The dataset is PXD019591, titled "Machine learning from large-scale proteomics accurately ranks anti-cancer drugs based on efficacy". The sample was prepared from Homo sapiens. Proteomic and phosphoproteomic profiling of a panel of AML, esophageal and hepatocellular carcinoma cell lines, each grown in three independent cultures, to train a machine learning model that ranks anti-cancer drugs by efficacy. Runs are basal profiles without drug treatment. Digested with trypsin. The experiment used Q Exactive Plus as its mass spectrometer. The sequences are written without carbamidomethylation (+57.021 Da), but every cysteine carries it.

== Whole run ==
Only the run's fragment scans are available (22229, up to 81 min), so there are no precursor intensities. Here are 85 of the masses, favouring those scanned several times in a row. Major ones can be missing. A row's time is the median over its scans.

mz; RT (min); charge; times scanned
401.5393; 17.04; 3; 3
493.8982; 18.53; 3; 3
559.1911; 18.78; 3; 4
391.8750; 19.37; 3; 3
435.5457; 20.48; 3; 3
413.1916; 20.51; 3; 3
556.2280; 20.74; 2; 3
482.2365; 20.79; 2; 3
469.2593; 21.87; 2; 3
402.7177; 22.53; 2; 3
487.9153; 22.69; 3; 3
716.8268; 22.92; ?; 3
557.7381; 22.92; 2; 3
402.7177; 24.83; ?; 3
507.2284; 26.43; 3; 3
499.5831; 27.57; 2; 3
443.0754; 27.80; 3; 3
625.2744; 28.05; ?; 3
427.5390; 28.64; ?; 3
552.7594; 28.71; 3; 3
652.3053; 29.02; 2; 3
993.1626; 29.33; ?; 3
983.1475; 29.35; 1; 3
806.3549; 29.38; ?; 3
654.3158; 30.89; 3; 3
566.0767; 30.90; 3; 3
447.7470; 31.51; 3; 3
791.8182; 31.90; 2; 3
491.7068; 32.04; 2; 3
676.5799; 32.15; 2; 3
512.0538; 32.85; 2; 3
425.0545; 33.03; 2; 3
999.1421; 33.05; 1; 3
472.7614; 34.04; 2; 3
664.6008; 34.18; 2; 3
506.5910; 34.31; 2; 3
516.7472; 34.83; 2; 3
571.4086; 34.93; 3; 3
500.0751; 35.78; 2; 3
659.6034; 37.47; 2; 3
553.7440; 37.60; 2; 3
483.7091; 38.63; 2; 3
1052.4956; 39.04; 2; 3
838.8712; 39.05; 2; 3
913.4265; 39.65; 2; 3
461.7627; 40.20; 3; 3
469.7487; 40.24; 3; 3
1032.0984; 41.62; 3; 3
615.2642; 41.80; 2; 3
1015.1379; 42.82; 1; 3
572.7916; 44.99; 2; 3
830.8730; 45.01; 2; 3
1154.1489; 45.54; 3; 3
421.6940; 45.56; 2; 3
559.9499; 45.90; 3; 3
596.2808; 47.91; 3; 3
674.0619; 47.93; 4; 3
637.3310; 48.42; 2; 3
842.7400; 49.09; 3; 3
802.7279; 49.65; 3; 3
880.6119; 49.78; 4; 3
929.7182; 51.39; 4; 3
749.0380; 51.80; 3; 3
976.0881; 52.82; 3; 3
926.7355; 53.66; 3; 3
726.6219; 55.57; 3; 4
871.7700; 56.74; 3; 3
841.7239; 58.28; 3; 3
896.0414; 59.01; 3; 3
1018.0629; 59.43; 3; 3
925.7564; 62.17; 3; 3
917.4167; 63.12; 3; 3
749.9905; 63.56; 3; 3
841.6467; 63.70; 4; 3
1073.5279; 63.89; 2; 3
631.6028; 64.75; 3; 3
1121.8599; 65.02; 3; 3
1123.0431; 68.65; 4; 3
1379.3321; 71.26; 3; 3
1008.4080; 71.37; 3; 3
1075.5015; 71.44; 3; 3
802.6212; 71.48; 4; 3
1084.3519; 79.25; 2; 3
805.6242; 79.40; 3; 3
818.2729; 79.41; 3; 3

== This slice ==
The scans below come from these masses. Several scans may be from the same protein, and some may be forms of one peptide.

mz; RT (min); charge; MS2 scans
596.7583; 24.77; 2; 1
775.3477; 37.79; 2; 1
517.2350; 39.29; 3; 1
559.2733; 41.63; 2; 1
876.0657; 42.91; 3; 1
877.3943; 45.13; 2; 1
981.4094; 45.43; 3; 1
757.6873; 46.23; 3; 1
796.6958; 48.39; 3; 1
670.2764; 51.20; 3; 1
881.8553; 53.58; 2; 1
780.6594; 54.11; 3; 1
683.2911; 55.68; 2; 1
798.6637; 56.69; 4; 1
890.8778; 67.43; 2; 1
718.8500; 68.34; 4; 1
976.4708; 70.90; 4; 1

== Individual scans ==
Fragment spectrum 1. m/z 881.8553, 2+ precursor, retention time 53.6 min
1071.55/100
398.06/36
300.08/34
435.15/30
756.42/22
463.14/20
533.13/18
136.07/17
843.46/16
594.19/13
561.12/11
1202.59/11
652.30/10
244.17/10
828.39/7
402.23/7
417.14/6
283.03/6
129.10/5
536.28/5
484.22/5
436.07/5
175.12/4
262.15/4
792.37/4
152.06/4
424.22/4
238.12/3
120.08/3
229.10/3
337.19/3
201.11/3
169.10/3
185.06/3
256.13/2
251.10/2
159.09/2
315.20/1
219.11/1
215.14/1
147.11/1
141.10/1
Interpreted peaks: 1071.55 is y11 | 398.06 is b3 | 300.08 is b3-H3PO4 | 756.42 is y8 | 463.14 is b4-H3PO4 | 533.13 is a4 | 136.07 is immonium Y | 843.46 is y9 | 594.19 is b5-H3PO4 | 561.12 is b4 | 1202.59 is y12 | 244.17 is y2 | 402.23 is y4 | 283.03 is b2 | 129.10 is y1-H2O | 536.28 is y11^2 | 484.22 is PMSPA internal | 238.12 is SPA-H2O internal | 229.10 is MP internal | 201.11 is MP-CO internal | 169.10 is PA internal | 185.06 is b2-H3PO4 | 256.13 is SPA internal | 315.20 is y3 | 147.11 is y1 | 141.10 is PA-CO internal
Candidate: S[Phospho]DDYMPMSPASVSAPK [near certain]
Source protein: Insulin receptor substrate 2 (IRS2, Q9Y4H2)

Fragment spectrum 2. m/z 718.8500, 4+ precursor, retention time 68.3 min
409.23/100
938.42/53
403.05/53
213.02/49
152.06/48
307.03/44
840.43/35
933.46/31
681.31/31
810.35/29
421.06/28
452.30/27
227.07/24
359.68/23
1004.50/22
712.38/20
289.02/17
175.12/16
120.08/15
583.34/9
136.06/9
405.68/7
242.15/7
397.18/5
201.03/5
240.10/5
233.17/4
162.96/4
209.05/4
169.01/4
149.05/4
Interpreted peaks: 409.23 is y3 | 938.42 is b7 | 840.43 is b7-H3PO4 | 933.46 is y8 | 681.31 is b5 | 810.35 is b6 | 452.30 is b4-H3PO4 | 359.68 is y6^2 | 1004.50 is y9 | 712.38 is b6-H3PO4 | 175.12 is y1 | 120.08 is immonium F | 583.34 is b5-H3PO4 | 405.68 is b6^2 | 242.15 is LQ internal
Candidate: RLS[Phospho]LMEQVSGVEAFLQASQPPDPHR [very likely]
Source protein: Insulin receptor substrate 2 (IRS2, Q9Y4H2)

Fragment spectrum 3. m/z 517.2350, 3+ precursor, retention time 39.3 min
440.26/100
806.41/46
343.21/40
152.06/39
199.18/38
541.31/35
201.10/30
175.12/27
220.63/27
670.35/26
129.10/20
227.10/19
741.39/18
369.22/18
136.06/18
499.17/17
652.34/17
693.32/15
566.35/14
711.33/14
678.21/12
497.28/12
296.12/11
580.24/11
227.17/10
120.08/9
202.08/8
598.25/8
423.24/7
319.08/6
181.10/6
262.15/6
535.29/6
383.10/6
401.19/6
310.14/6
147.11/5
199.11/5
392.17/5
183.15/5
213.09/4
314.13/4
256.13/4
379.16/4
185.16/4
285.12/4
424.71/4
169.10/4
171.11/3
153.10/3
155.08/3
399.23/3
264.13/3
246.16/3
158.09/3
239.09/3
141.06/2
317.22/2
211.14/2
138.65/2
Interpreted peaks: 440.26 is y4 | 343.21 is y3 | 541.31 is y5 | 175.12 is y1 | 220.63 is y4^2 | 670.35 is y6 | 227.10 is PE internal | 741.39 is y7 | 652.34 is y6-H2O | 711.33 is b7-H3PO4 | 678.21 is b6-H2O | 296.12 is PES-H2O internal | 202.08 is b2 | 598.25 is b6-H3PO4 | 423.24 is y4-NH3 | 181.10 is TP-H2O internal | 262.15 is y5-H2O^2 | 383.10 is b3 | 199.11 is TP internal | 314.13 is PES internal | 285.12 is b3-H3PO4 | 169.10 is PA internal | 171.11 is TP-CO internal | 246.16 is y2 | 158.09 is y1-NH3
Candidate: SNT[Phospho]PESIAETPPAR [very likely] or S[Phospho]NTPESIAETPPAR [long shot]
These differ only in where the modification sits.
Source protein: Insulin receptor substrate 2 (IRS2, Q9Y4H2)

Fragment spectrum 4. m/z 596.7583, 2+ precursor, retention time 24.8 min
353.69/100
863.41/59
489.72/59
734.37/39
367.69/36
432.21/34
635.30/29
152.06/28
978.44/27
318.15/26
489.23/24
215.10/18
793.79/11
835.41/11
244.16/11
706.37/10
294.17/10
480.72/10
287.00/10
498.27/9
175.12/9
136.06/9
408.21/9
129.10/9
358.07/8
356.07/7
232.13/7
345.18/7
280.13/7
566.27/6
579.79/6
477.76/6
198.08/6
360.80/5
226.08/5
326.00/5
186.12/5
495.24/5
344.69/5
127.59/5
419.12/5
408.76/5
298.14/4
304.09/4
Interpreted peaks: 863.41 is b8-H3PO4 | 734.37 is b7-H3PO4 | 367.69 is b7-H3PO4^2 | 432.21 is b8-H3PO4^2 | 635.30 is b6-H3PO4 | 318.15 is b6-H3PO4^2 | 489.23 is b9-H3PO4^2 | 215.10 is y2-NH3 | 294.17 is b2 | 408.21 is b3 | 232.13 is y2 | 566.27 is b5 | 495.24 is b4
Candidate: RHNSAS[Phospho]VENV [near certain]
Source protein: Insulin receptor substrate 2 (IRS2, Q9Y4H2)

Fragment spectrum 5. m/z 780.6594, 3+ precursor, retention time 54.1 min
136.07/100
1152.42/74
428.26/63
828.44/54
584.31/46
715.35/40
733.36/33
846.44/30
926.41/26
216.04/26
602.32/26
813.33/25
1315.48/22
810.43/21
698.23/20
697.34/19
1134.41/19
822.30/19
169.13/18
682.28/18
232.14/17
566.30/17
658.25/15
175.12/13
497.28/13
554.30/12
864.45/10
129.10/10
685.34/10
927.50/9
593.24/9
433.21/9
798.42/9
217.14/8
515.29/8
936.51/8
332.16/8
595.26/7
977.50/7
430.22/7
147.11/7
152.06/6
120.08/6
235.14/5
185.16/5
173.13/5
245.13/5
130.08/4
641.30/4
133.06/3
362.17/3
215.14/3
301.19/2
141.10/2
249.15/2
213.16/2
Interpreted peaks: 136.07 is immonium Y | 1152.42 is b11 | 428.26 is y4 | 828.44 is y8-H3PO4 | 584.31 is y6-H3PO4 | 715.35 is y7-H3PO4 | 926.41 is y8 | 813.33 is y7 | 1315.48 is b12 | 1134.41 is b11-H2O | 822.30 is b8 | 682.28 is y6 | 232.14 is y2 | 175.12 is y1 | 497.28 is y5-H3PO4 | 927.50 is y9-H3PO4 | 593.24 is b5 | 433.21 is b4 | 217.14 is LM-CO internal | 332.16 is b3 | 595.26 is y5 | 185.16 is VL-CO internal | 245.13 is LM internal | 362.17 is PYT internal | 141.10 is a2 | 249.15 is y5-H3PO4^2 | 213.16 is VL internal
Candidate: APYTCGGDSDQYVLMSS[Phospho]PVGR [near certain]
Source protein: Insulin receptor substrate 2 (IRS2, Q9Y4H2)

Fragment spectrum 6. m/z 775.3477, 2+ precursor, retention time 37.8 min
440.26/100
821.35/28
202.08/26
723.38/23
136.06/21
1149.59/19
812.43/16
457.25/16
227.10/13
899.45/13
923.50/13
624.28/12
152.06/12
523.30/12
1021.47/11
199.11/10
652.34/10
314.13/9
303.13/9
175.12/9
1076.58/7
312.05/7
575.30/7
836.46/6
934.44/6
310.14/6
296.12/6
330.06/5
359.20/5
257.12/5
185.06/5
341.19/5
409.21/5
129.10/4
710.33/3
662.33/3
The same neutral mass as scan 3, in a different charge state, but 2 min earlier. A modification may sit on another residue here, which would move the fragments between the two sites. Recurring here: that scan's b2, y1 and y4.
Interpreted peaks: 440.26 is y4 | 821.35 is y7 | 202.08 is b2 | 723.38 is y7-H3PO4 | 1149.59 is y11-H3PO4 | 227.10 is PE internal | 923.50 is y9-H3PO4 | 624.28 is y11^2 | 523.30 is y5-H3PO4 | 1021.47 is y9 | 199.11 is TP internal | 652.34 is y6-H3PO4 | 314.13 is PES internal | 303.13 is b3 | 175.12 is y1 | 575.30 is y11-H3PO4^2 | 836.46 is y8-H3PO4 | 934.44 is y8 | 296.12 is PES-H2O internal | 185.06 is b2-NH3
Candidate: SNTPESIAET[Phospho]PPAR [near certain]
Source protein: Insulin receptor substrate 2 (IRS2, Q9Y4H2)

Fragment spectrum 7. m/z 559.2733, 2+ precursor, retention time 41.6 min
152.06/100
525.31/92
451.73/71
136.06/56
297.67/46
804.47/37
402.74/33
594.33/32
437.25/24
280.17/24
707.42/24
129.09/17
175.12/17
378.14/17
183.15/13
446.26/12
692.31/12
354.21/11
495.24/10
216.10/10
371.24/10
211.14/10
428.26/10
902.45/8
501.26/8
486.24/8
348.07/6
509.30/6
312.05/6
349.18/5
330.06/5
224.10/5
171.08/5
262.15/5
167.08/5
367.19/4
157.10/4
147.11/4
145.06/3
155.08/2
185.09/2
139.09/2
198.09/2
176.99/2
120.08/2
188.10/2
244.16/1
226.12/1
Interpreted peaks: 525.31 is y5 | 451.73 is y8^2 | 297.67 is y6-H3PO4^2 | 804.47 is y8-H3PO4 | 402.74 is y8-H3PO4^2 | 594.33 is y6-H3PO4 | 707.42 is y7-H3PO4 | 175.12 is y1 | 378.14 is PLS[Phospho] internal | 183.15 is PL-CO internal | 446.26 is y9-H3PO4^2 | 692.31 is y6 | 354.21 is y3-NH3 | 495.24 is y9^2 | 216.10 is b3 | 371.24 is y3 | 211.14 is PL internal | 428.26 is y4 | 902.45 is y8 | 486.24 is y9-H2O^2 | 167.08 is SP-H2O internal | 157.10 is SP-CO internal | 145.06 is GS internal | 155.08 is PG internal | 185.09 is SP internal | 198.09 is b3-H2O | 188.10 is a3
Candidate: AGSPLS[Phospho]PGPVR [near certain]
Source protein: Insulin receptor substrate 2 (IRS2, Q9Y4H2)

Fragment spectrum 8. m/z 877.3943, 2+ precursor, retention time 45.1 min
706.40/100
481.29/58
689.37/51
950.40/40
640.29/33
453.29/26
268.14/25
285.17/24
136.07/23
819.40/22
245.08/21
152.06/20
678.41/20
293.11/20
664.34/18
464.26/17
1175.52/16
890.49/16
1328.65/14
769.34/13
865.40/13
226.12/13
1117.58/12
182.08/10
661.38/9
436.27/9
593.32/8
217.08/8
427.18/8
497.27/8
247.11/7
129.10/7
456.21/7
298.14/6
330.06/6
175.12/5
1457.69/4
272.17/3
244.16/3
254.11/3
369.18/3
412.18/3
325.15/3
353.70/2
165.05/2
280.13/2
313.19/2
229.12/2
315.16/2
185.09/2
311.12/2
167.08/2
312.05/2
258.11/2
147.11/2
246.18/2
Interpreted peaks: 706.40 is b6 | 481.29 is b4 | 689.37 is b6-NH3 | 950.40 is y9-H3PO4 | 453.29 is a4 | 268.14 is b2-NH3 | 285.17 is b2 | 245.08 is DE internal | 678.41 is a6 | 293.11 is y2-H2O | 464.26 is b4-NH3 | 1175.52 is y11-H3PO4 | 890.49 is b8 | 226.12 is PQ internal | 1117.58 is b11-H3PO4 | 182.08 is y1 | 217.08 is DE-CO internal | 229.12 is LD internal | 185.09 is PS internal | 311.12 is y2 | 167.08 is PS-H2O internal
Candidate: QRPVPQPSS[Phospho]ASLDEY [toss-up] or QRPVPQPSSAS[Phospho]LDEY [long shot] or QRPVPQPS[Phospho]SASLDEY [long shot]
These differ only in where the modification sits.
Source protein: Insulin receptor substrate 2 (IRS2, Q9Y4H2)

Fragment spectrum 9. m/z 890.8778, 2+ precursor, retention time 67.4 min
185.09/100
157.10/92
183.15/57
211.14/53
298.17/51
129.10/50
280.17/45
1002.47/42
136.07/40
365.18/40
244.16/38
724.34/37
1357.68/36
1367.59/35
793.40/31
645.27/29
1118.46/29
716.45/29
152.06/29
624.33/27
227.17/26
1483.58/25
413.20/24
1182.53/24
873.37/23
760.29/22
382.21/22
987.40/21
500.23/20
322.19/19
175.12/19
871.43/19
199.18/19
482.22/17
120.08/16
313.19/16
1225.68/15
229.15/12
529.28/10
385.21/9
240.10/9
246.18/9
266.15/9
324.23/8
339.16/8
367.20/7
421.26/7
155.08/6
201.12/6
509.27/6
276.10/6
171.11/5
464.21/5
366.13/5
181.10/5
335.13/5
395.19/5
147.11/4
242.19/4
Interpreted peaks: 185.09 is b2 | 157.10 is a2 | 183.15 is PL-CO internal | 211.14 is PL internal | 298.17 is b3 | 129.10 is y1-H2O | 280.17 is b3-H2O | 244.16 is y2 | 645.27 is y5 | 1118.46 is y9 | 1483.58 is y12 | 413.20 is PLSD internal | 873.37 is y7 | 760.29 is y6 | 987.40 is y8 | 500.23 is b5 | 482.22 is b5-H2O | 120.08 is immonium F | 313.19 is y3-H3PO4 | 385.21 is b4 | 367.20 is b4-H2O | 201.12 is LS internal | 366.13 is SDY internal | 147.11 is y1
Candidate: SPLSDYMNLDFSS[Phospho]PK [very likely]
Source protein: Insulin receptor substrate 2 (IRS2, Q9Y4H2)

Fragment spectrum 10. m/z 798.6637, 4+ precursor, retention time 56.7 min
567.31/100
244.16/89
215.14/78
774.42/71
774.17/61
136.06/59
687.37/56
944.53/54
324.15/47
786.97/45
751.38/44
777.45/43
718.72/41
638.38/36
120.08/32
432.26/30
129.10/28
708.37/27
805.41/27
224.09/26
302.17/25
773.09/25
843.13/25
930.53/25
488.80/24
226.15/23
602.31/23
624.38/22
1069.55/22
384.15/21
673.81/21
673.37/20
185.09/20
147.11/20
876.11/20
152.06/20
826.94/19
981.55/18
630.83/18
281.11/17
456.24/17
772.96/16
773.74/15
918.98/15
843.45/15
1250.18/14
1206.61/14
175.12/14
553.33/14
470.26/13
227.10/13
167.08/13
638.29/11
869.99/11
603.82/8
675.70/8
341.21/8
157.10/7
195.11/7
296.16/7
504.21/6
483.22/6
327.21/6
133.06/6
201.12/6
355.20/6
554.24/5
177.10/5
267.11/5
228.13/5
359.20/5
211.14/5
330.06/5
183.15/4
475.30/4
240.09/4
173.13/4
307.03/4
Interpreted peaks: 567.31 is y5 | 244.16 is y2 | 774.42 is p-H3PO4^4 iso1 | 774.17 is p-H3PO4^4 | 687.37 is b12^2 | 944.53 is b18-H3PO4^2 | 324.15 is PPE internal | 786.97 is b15-H3PO4^2 | 751.38 is b20^3 | 777.45 is y7 | 638.38 is b12-H3PO4^2 | 432.26 is b8-H3PO4^2 | 129.10 is y1-H2O | 708.37 is b19^3 | 488.80 is b9-H3PO4^2 | 226.15 is y2-H2O | 602.31 is b10^2 | 1069.55 is y9 | 185.09 is PS internal | 147.11 is y1 | 826.94 is b15-H2O^2 | 630.83 is b11^2 | 918.98 is b17-H2O^2 | 1206.61 is y10 | 553.33 is b10-H3PO4^2 | 470.26 is y4 | 227.10 is PE internal | 167.08 is PS-H2O internal | 603.82 is y10^2 | 341.21 is b6^2 | 157.10 is PS-CO internal | 195.11 is PP internal | 327.21 is b3 | 201.12 is SL internal | 355.20 is y3-H2O | 267.11 is HE internal | 211.14 is LP internal | 183.15 is LP-CO internal | 173.13 is SL-CO internal
Candidate: AVRPTRLS[Phospho]LEGLPSLPSMHEYPLPPEPK [likely] or AVRPT[Phospho]RLSLEGLPSLPSMHEYPLPPEPK [long shot]
These differ only in where the modification sits.
Source protein: Insulin receptor substrate 2 (IRS2, Q9Y4H2)

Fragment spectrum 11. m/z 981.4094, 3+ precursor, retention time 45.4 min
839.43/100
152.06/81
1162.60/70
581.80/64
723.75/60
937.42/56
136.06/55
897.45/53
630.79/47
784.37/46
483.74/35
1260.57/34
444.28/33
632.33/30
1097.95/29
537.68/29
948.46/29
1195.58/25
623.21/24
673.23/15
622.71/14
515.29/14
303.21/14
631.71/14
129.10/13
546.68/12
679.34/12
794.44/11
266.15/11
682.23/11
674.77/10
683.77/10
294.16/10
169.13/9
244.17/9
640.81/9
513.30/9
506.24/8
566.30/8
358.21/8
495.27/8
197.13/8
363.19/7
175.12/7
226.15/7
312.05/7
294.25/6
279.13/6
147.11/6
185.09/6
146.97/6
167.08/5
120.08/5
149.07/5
Interpreted peaks: 1162.60 is y11-H3PO4 | 581.80 is y11-H3PO4^2 | 897.45 is y8 | 630.79 is y11^2 | 483.74 is y9-H3PO4^2 | 1260.57 is y11 | 129.10 is y1-H2O | 294.16 is b2 | 244.17 is y2 | 566.30 is y5 | 358.21 is y3 | 495.27 is y4 | 363.19 is b3-H3PO4 | 226.15 is y2-H2O | 147.11 is y1 | 120.08 is immonium F
Candidate: RHS[Phospho]SETFSSTTTVT[Phospho]PVS[Phospho]PSFAHNPK [long shot] or RHS[Phospho]S[Phospho]ETFSSTTTVTPVS[Phospho]PSFAHNPK [long shot] or RHS[Phospho]SETFS[Phospho]STTTVTPVS[Phospho]PSFAHNPK [long shot] or RHSS[Phospho]ETFSSTTTVT[Phospho]PVS[Phospho]PSFAHNPK [long shot]
These differ only in where the modification sits.
Source protein: Insulin receptor substrate 2 (IRS2, Q9Y4H2), if the peptide is right

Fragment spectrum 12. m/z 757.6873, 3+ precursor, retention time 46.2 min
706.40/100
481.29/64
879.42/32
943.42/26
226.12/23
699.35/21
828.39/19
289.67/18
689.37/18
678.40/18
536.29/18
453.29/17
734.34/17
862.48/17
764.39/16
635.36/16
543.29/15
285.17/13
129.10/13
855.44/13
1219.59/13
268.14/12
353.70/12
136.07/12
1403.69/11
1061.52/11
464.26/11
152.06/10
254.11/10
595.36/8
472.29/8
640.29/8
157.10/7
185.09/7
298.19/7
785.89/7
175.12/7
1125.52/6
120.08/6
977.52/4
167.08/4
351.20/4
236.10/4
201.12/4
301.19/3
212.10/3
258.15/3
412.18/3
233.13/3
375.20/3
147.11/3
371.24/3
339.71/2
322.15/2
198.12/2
Interpreted peaks: 706.40 is b6 | 481.29 is b4 | 879.42 is y7-CH4SO | 943.42 is y7 | 226.12 is PQ internal | 699.35 is y5 | 828.39 is y6 | 289.67 is b5^2 | 689.37 is b6-NH3 | 678.40 is a6 | 536.29 is y4 | 453.29 is a4 | 734.34 is y13-H3PO4^2 | 764.39 is y6-CH4SO | 285.17 is b2 | 268.14 is b2-NH3 | 353.70 is b6^2 | 464.26 is b4-NH3 | 472.29 is y4-CH4SO | 157.10 is PS-CO internal | 185.09 is PS internal | 175.12 is y1 | 1125.52 is y9-H3PO4 | 977.52 is b9 | 167.08 is PS-H2O internal | 258.15 is y2-CH4SO | 371.24 is y3-CH4SO | 322.15 is y2 | 198.12 is PQ-CO internal
Candidate: QRPVPQPSSAS[Phospho]LDEYTLM[Oxidation]R [very likely]
Source protein: Insulin receptor substrate 2 (IRS2, Q9Y4H2)

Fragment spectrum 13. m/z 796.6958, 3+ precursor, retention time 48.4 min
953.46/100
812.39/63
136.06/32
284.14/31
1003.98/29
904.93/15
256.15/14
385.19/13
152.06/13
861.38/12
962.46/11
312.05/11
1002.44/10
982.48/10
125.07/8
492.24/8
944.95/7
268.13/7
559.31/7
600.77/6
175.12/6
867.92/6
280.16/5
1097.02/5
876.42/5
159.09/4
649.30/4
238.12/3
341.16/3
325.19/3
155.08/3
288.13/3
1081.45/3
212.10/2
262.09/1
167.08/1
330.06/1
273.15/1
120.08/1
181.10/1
Interpreted peaks: 953.46 is y20-H3PO4^2 | 812.39 is y17-H3PO4^2 | 284.14 is b2 | 1003.98 is y21-H3PO4^2 | 904.93 is y19-H3PO4^2 | 256.15 is a2 | 385.19 is b3 | 861.38 is y17^2 | 1002.44 is y20^2 | 492.24 is y10-H3PO4^2 | 559.31 is y4 | 600.77 is y12-H3PO4^2 | 175.12 is y1 | 280.16 is y4^2 | 1097.02 is y22-H3PO4^2 | 876.42 is y18-H3PO4^2 | 159.09 is immonium W | 325.19 is PGGL internal | 155.08 is PG internal | 288.13 is WT internal | 1081.45 is y10 | 212.10 is PGG internal
Candidate: PWTPGQPGGLVGCPGSGGS[Phospho]PMRR [likely] or PWTPGQPGGLVGCPGS[Phospho]GGSPMRR [long shot]
These differ only in where the modification sits.
Source protein: Insulin receptor substrate 2 (IRS2, Q9Y4H2)

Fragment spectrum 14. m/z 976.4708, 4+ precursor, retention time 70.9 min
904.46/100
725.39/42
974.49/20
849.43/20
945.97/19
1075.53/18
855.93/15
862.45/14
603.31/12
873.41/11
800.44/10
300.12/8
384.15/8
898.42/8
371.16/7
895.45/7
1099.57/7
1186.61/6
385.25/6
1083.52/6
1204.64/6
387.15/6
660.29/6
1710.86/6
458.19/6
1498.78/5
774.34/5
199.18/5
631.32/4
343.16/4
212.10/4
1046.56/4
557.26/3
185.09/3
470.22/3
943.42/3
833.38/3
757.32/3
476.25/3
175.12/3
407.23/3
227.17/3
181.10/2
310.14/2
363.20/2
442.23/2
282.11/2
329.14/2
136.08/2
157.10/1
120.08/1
Interpreted peaks: 904.46 is y17^2 | 725.39 is y7 | 974.49 is y19-H3PO4^2 | 945.97 is y18-H3PO4^2 | 1075.53 is y21-H3PO4^2 | 855.93 is y16^2 | 862.45 is y8 | 603.31 is y17^3 | 300.12 is PSD internal | 384.15 is PNGD internal | 371.16 is PSDA internal | 895.45 is y17-H2O^2 | 1099.57 is b10 | 1186.61 is b11 | 385.25 is y3 | 1204.64 is y12 | 387.15 is SPSD internal | 660.29 is PNGDYL internal | 1710.86 is y16 | 1498.78 is y14 | 199.18 is a2 | 212.10 is PN internal | 1046.56 is y10 | 185.09 is SP internal | 470.22 is PSDAV internal | 175.12 is y1 | 227.17 is b2 | 310.14 is PPD internal | 363.20 is y7^2 | 282.11 is PSD-H2O internal | 136.08 is immonium Y | 157.10 is SP-CO internal | 120.08 is immonium F
Candidate: LLPNGDYLNVSPSDAVTTGT[Phospho]PPDFFSAALHPGGEPLR [very likely]
Source protein: Insulin receptor substrate 2 (IRS2, Q9Y4H2)

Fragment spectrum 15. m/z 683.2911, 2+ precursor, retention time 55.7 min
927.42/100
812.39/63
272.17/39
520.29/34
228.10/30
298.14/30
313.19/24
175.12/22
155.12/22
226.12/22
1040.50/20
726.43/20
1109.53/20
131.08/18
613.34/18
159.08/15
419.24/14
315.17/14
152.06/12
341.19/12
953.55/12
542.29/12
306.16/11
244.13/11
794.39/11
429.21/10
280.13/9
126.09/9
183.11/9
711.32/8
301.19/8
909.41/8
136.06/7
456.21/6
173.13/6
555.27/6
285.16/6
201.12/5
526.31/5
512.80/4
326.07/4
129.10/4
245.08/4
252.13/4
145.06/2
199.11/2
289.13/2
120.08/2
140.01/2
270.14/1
Interpreted peaks: 927.42 is y7 | 812.39 is y6 | 520.29 is y4 | 228.10 is b3-H3PO4 | 175.12 is y1 | 1040.50 is y8 | 1109.53 is y9-H3PO4 | 131.08 is a2 | 159.08 is b2 | 419.24 is y3 | 341.19 is b4-H3PO4 | 306.16 is y2 | 909.41 is y7-H2O | 456.21 is b5-H3PO4 | 555.27 is y9-H3PO4^2 | 326.07 is b3 | 245.08 is DE internal | 289.13 is y2-NH3
Candidate: SAS[Phospho]LDEYTLMR [near certain]
Source protein: Insulin receptor substrate 2 (IRS2, Q9Y4H2)

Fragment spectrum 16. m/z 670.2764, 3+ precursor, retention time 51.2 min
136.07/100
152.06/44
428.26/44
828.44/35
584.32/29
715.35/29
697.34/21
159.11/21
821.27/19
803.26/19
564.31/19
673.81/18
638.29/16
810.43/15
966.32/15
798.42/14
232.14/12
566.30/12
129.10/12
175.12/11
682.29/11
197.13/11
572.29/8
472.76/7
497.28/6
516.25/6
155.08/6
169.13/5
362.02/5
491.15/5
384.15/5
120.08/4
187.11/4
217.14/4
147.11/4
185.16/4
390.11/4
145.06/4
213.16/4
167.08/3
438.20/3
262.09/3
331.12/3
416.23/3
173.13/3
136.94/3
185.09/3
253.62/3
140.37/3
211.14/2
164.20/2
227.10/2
Relative to scan 5, the neutral mass is about 331.15 Da lighter. Recurring here: that scan's y1, y2, y4 and y6. Moved by the same mass: scan 5's b5 to 262.09 (b2 here), b8 to 491.15 (b5 here), b11 to 821.27 (b8 here).
Interpreted peaks: 428.26 is y4 | 828.44 is y8-H3PO4 | 584.32 is y6-H3PO4 | 715.35 is y7-H3PO4 | 821.27 is b8 | 803.26 is b8-H2O | 966.32 is b9-H2O | 232.14 is y2 | 175.12 is y1 | 682.29 is y6 | 497.28 is y5-H3PO4 | 491.15 is b5 | 390.11 is CGGD internal | 262.09 is b2
Candidate: TCGGDSDQYVLMSS[Phospho]PVGR [very likely] or TCGGDSDQYVLMS[Phospho]SPVGR [long shot]
These differ only in where the modification sits.
Source protein: Insulin receptor substrate 2 (IRS2, Q9Y4H2)

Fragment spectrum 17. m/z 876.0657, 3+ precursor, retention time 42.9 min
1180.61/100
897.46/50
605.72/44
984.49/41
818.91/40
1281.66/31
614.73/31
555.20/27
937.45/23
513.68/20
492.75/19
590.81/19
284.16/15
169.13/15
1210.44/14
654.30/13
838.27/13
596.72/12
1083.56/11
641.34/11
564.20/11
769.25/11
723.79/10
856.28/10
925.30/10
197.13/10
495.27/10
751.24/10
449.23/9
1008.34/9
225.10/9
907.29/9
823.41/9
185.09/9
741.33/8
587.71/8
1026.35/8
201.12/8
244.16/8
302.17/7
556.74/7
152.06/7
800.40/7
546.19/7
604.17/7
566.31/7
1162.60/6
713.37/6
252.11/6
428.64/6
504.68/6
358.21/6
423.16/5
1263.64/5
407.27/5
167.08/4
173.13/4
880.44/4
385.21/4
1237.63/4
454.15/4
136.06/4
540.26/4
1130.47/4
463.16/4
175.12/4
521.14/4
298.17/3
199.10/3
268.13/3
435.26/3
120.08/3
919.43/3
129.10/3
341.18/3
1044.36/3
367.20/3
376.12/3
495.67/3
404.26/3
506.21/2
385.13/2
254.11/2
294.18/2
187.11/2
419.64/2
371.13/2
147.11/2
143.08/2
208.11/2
Interpreted peaks: 1180.61 is y11 | 897.46 is y8 | 984.49 is y9 | 1281.66 is y12 | 614.73 is b11-H2O^2 | 513.68 is b9-H2O^2 | 492.75 is y9^2 | 590.81 is y11^2 | 284.16 is PVS internal | 169.13 is PV-CO internal | 654.30 is PSFAHN internal | 838.27 is b7-H2O | 1083.56 is y10 | 641.34 is y12^2 | 564.20 is b10-H2O^2 | 769.25 is b6 | 723.79 is b13^2 | 856.28 is b7 | 925.30 is b8-H2O | 197.13 is PV internal | 495.27 is y4 | 751.24 is b6-H2O | 449.23 is y8^2 | 225.10 is b2 | 185.09 is SP internal | 1026.35 is b9-H2O | 201.12 is TV internal | 244.16 is y2 | 302.17 is TTV internal | 800.40 is y7 | 604.17 is b5-H2O | 566.31 is y5 | 1162.60 is y11-H2O | 713.37 is y6 | 252.11 is HN internal | 428.64 is b7^2 | 358.21 is y3 | 423.16 is b4-H3PO4 | 1263.64 is y12-H2O | 167.08 is SP-H2O internal | 173.13 is TV-CO internal | 385.21 is TPVS internal | 540.26 is PSFAH internal | 463.16 is b8-H2O^2 | 521.14 is b4 | 298.17 is VTP internal | 120.08 is immonium F | 129.10 is y1-H2O | 341.18 is y3-NH3 | 1044.36 is b9 | 376.12 is b6-H2O^2 | 385.13 is b6^2 | 187.11 is VS internal | 419.64 is b7-H2O^2 | 147.11 is y1
Candidate: HSS[Phospho]ETFSSTTTVTPVSPSFAHNPK [very likely] or HS[Phospho]SETFSSTTTVTPVSPSFAHNPK [long shot]
These differ only in where the modification sits.
Source protein: Insulin receptor substrate 2 (IRS2, Q9Y4H2)

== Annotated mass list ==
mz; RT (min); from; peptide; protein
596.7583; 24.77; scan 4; RHNSAS[Phospho]VENV; IRS2
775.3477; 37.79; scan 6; SNTPESIAET[Phospho]PPAR; IRS2
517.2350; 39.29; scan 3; SNT[Phospho]PESIAETPPAR (site uncertain); IRS2
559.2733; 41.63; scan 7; AGSPLS[Phospho]PGPVR; IRS2
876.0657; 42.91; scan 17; HSS[Phospho]ETFSSTTTVTPVSPSFAHNPK (site uncertain); IRS2
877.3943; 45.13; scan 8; QRPVPQPSS[Phospho]ASLDEY (site uncertain); IRS2
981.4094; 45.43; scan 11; RHS[Phospho]SETFSSTTTVT[Phospho]PVS[Phospho]PSFAHNPK (only a guess); IRS2, if the peptide is right
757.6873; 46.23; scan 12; QRPVPQPSSAS[Phospho]LDEYTLM[Oxidation]R; IRS2
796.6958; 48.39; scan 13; PWTPGQPGGLVGCPGSGGS[Phospho]PMRR (site uncertain); IRS2
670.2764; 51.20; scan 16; TCGGDSDQYVLMSS[Phospho]PVGR (site uncertain); IRS2
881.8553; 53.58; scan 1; S[Phospho]DDYMPMSPASVSAPK; IRS2
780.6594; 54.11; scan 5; APYTCGGDSDQYVLMSS[Phospho]PVGR; IRS2
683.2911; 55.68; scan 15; SAS[Phospho]LDEYTLMR; IRS2
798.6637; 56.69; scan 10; AVRPTRLS[Phospho]LEGLPSLPSMHEYPLPPEPK (site uncertain); IRS2
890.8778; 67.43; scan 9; SPLSDYMNLDFSS[Phospho]PK; IRS2
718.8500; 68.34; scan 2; RLS[Phospho]LMEQVSGVEAFLQASQPPDPHR; IRS2
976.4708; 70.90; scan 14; LLPNGDYLNVSPSDAVTTGT[Phospho]PPDFFSAALHPGGEPLR; IRS2

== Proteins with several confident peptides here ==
- Scans 1, 2, 3, 4, 5, 6, 7, 8, 9, 10, 12, 13, 14, 15, 16 and 17: 15 peptides of Insulin receptor substrate 2 (IRS2, Q9Y4H2). These scans cover residues 386-396, 518-531, 584-602, 672-687, 760-796, 812-832, 887-914, 973-987, 1107-1131, 1147-1180 and 1219-1241 of its 1338 residues. Scan 11 may belong here too.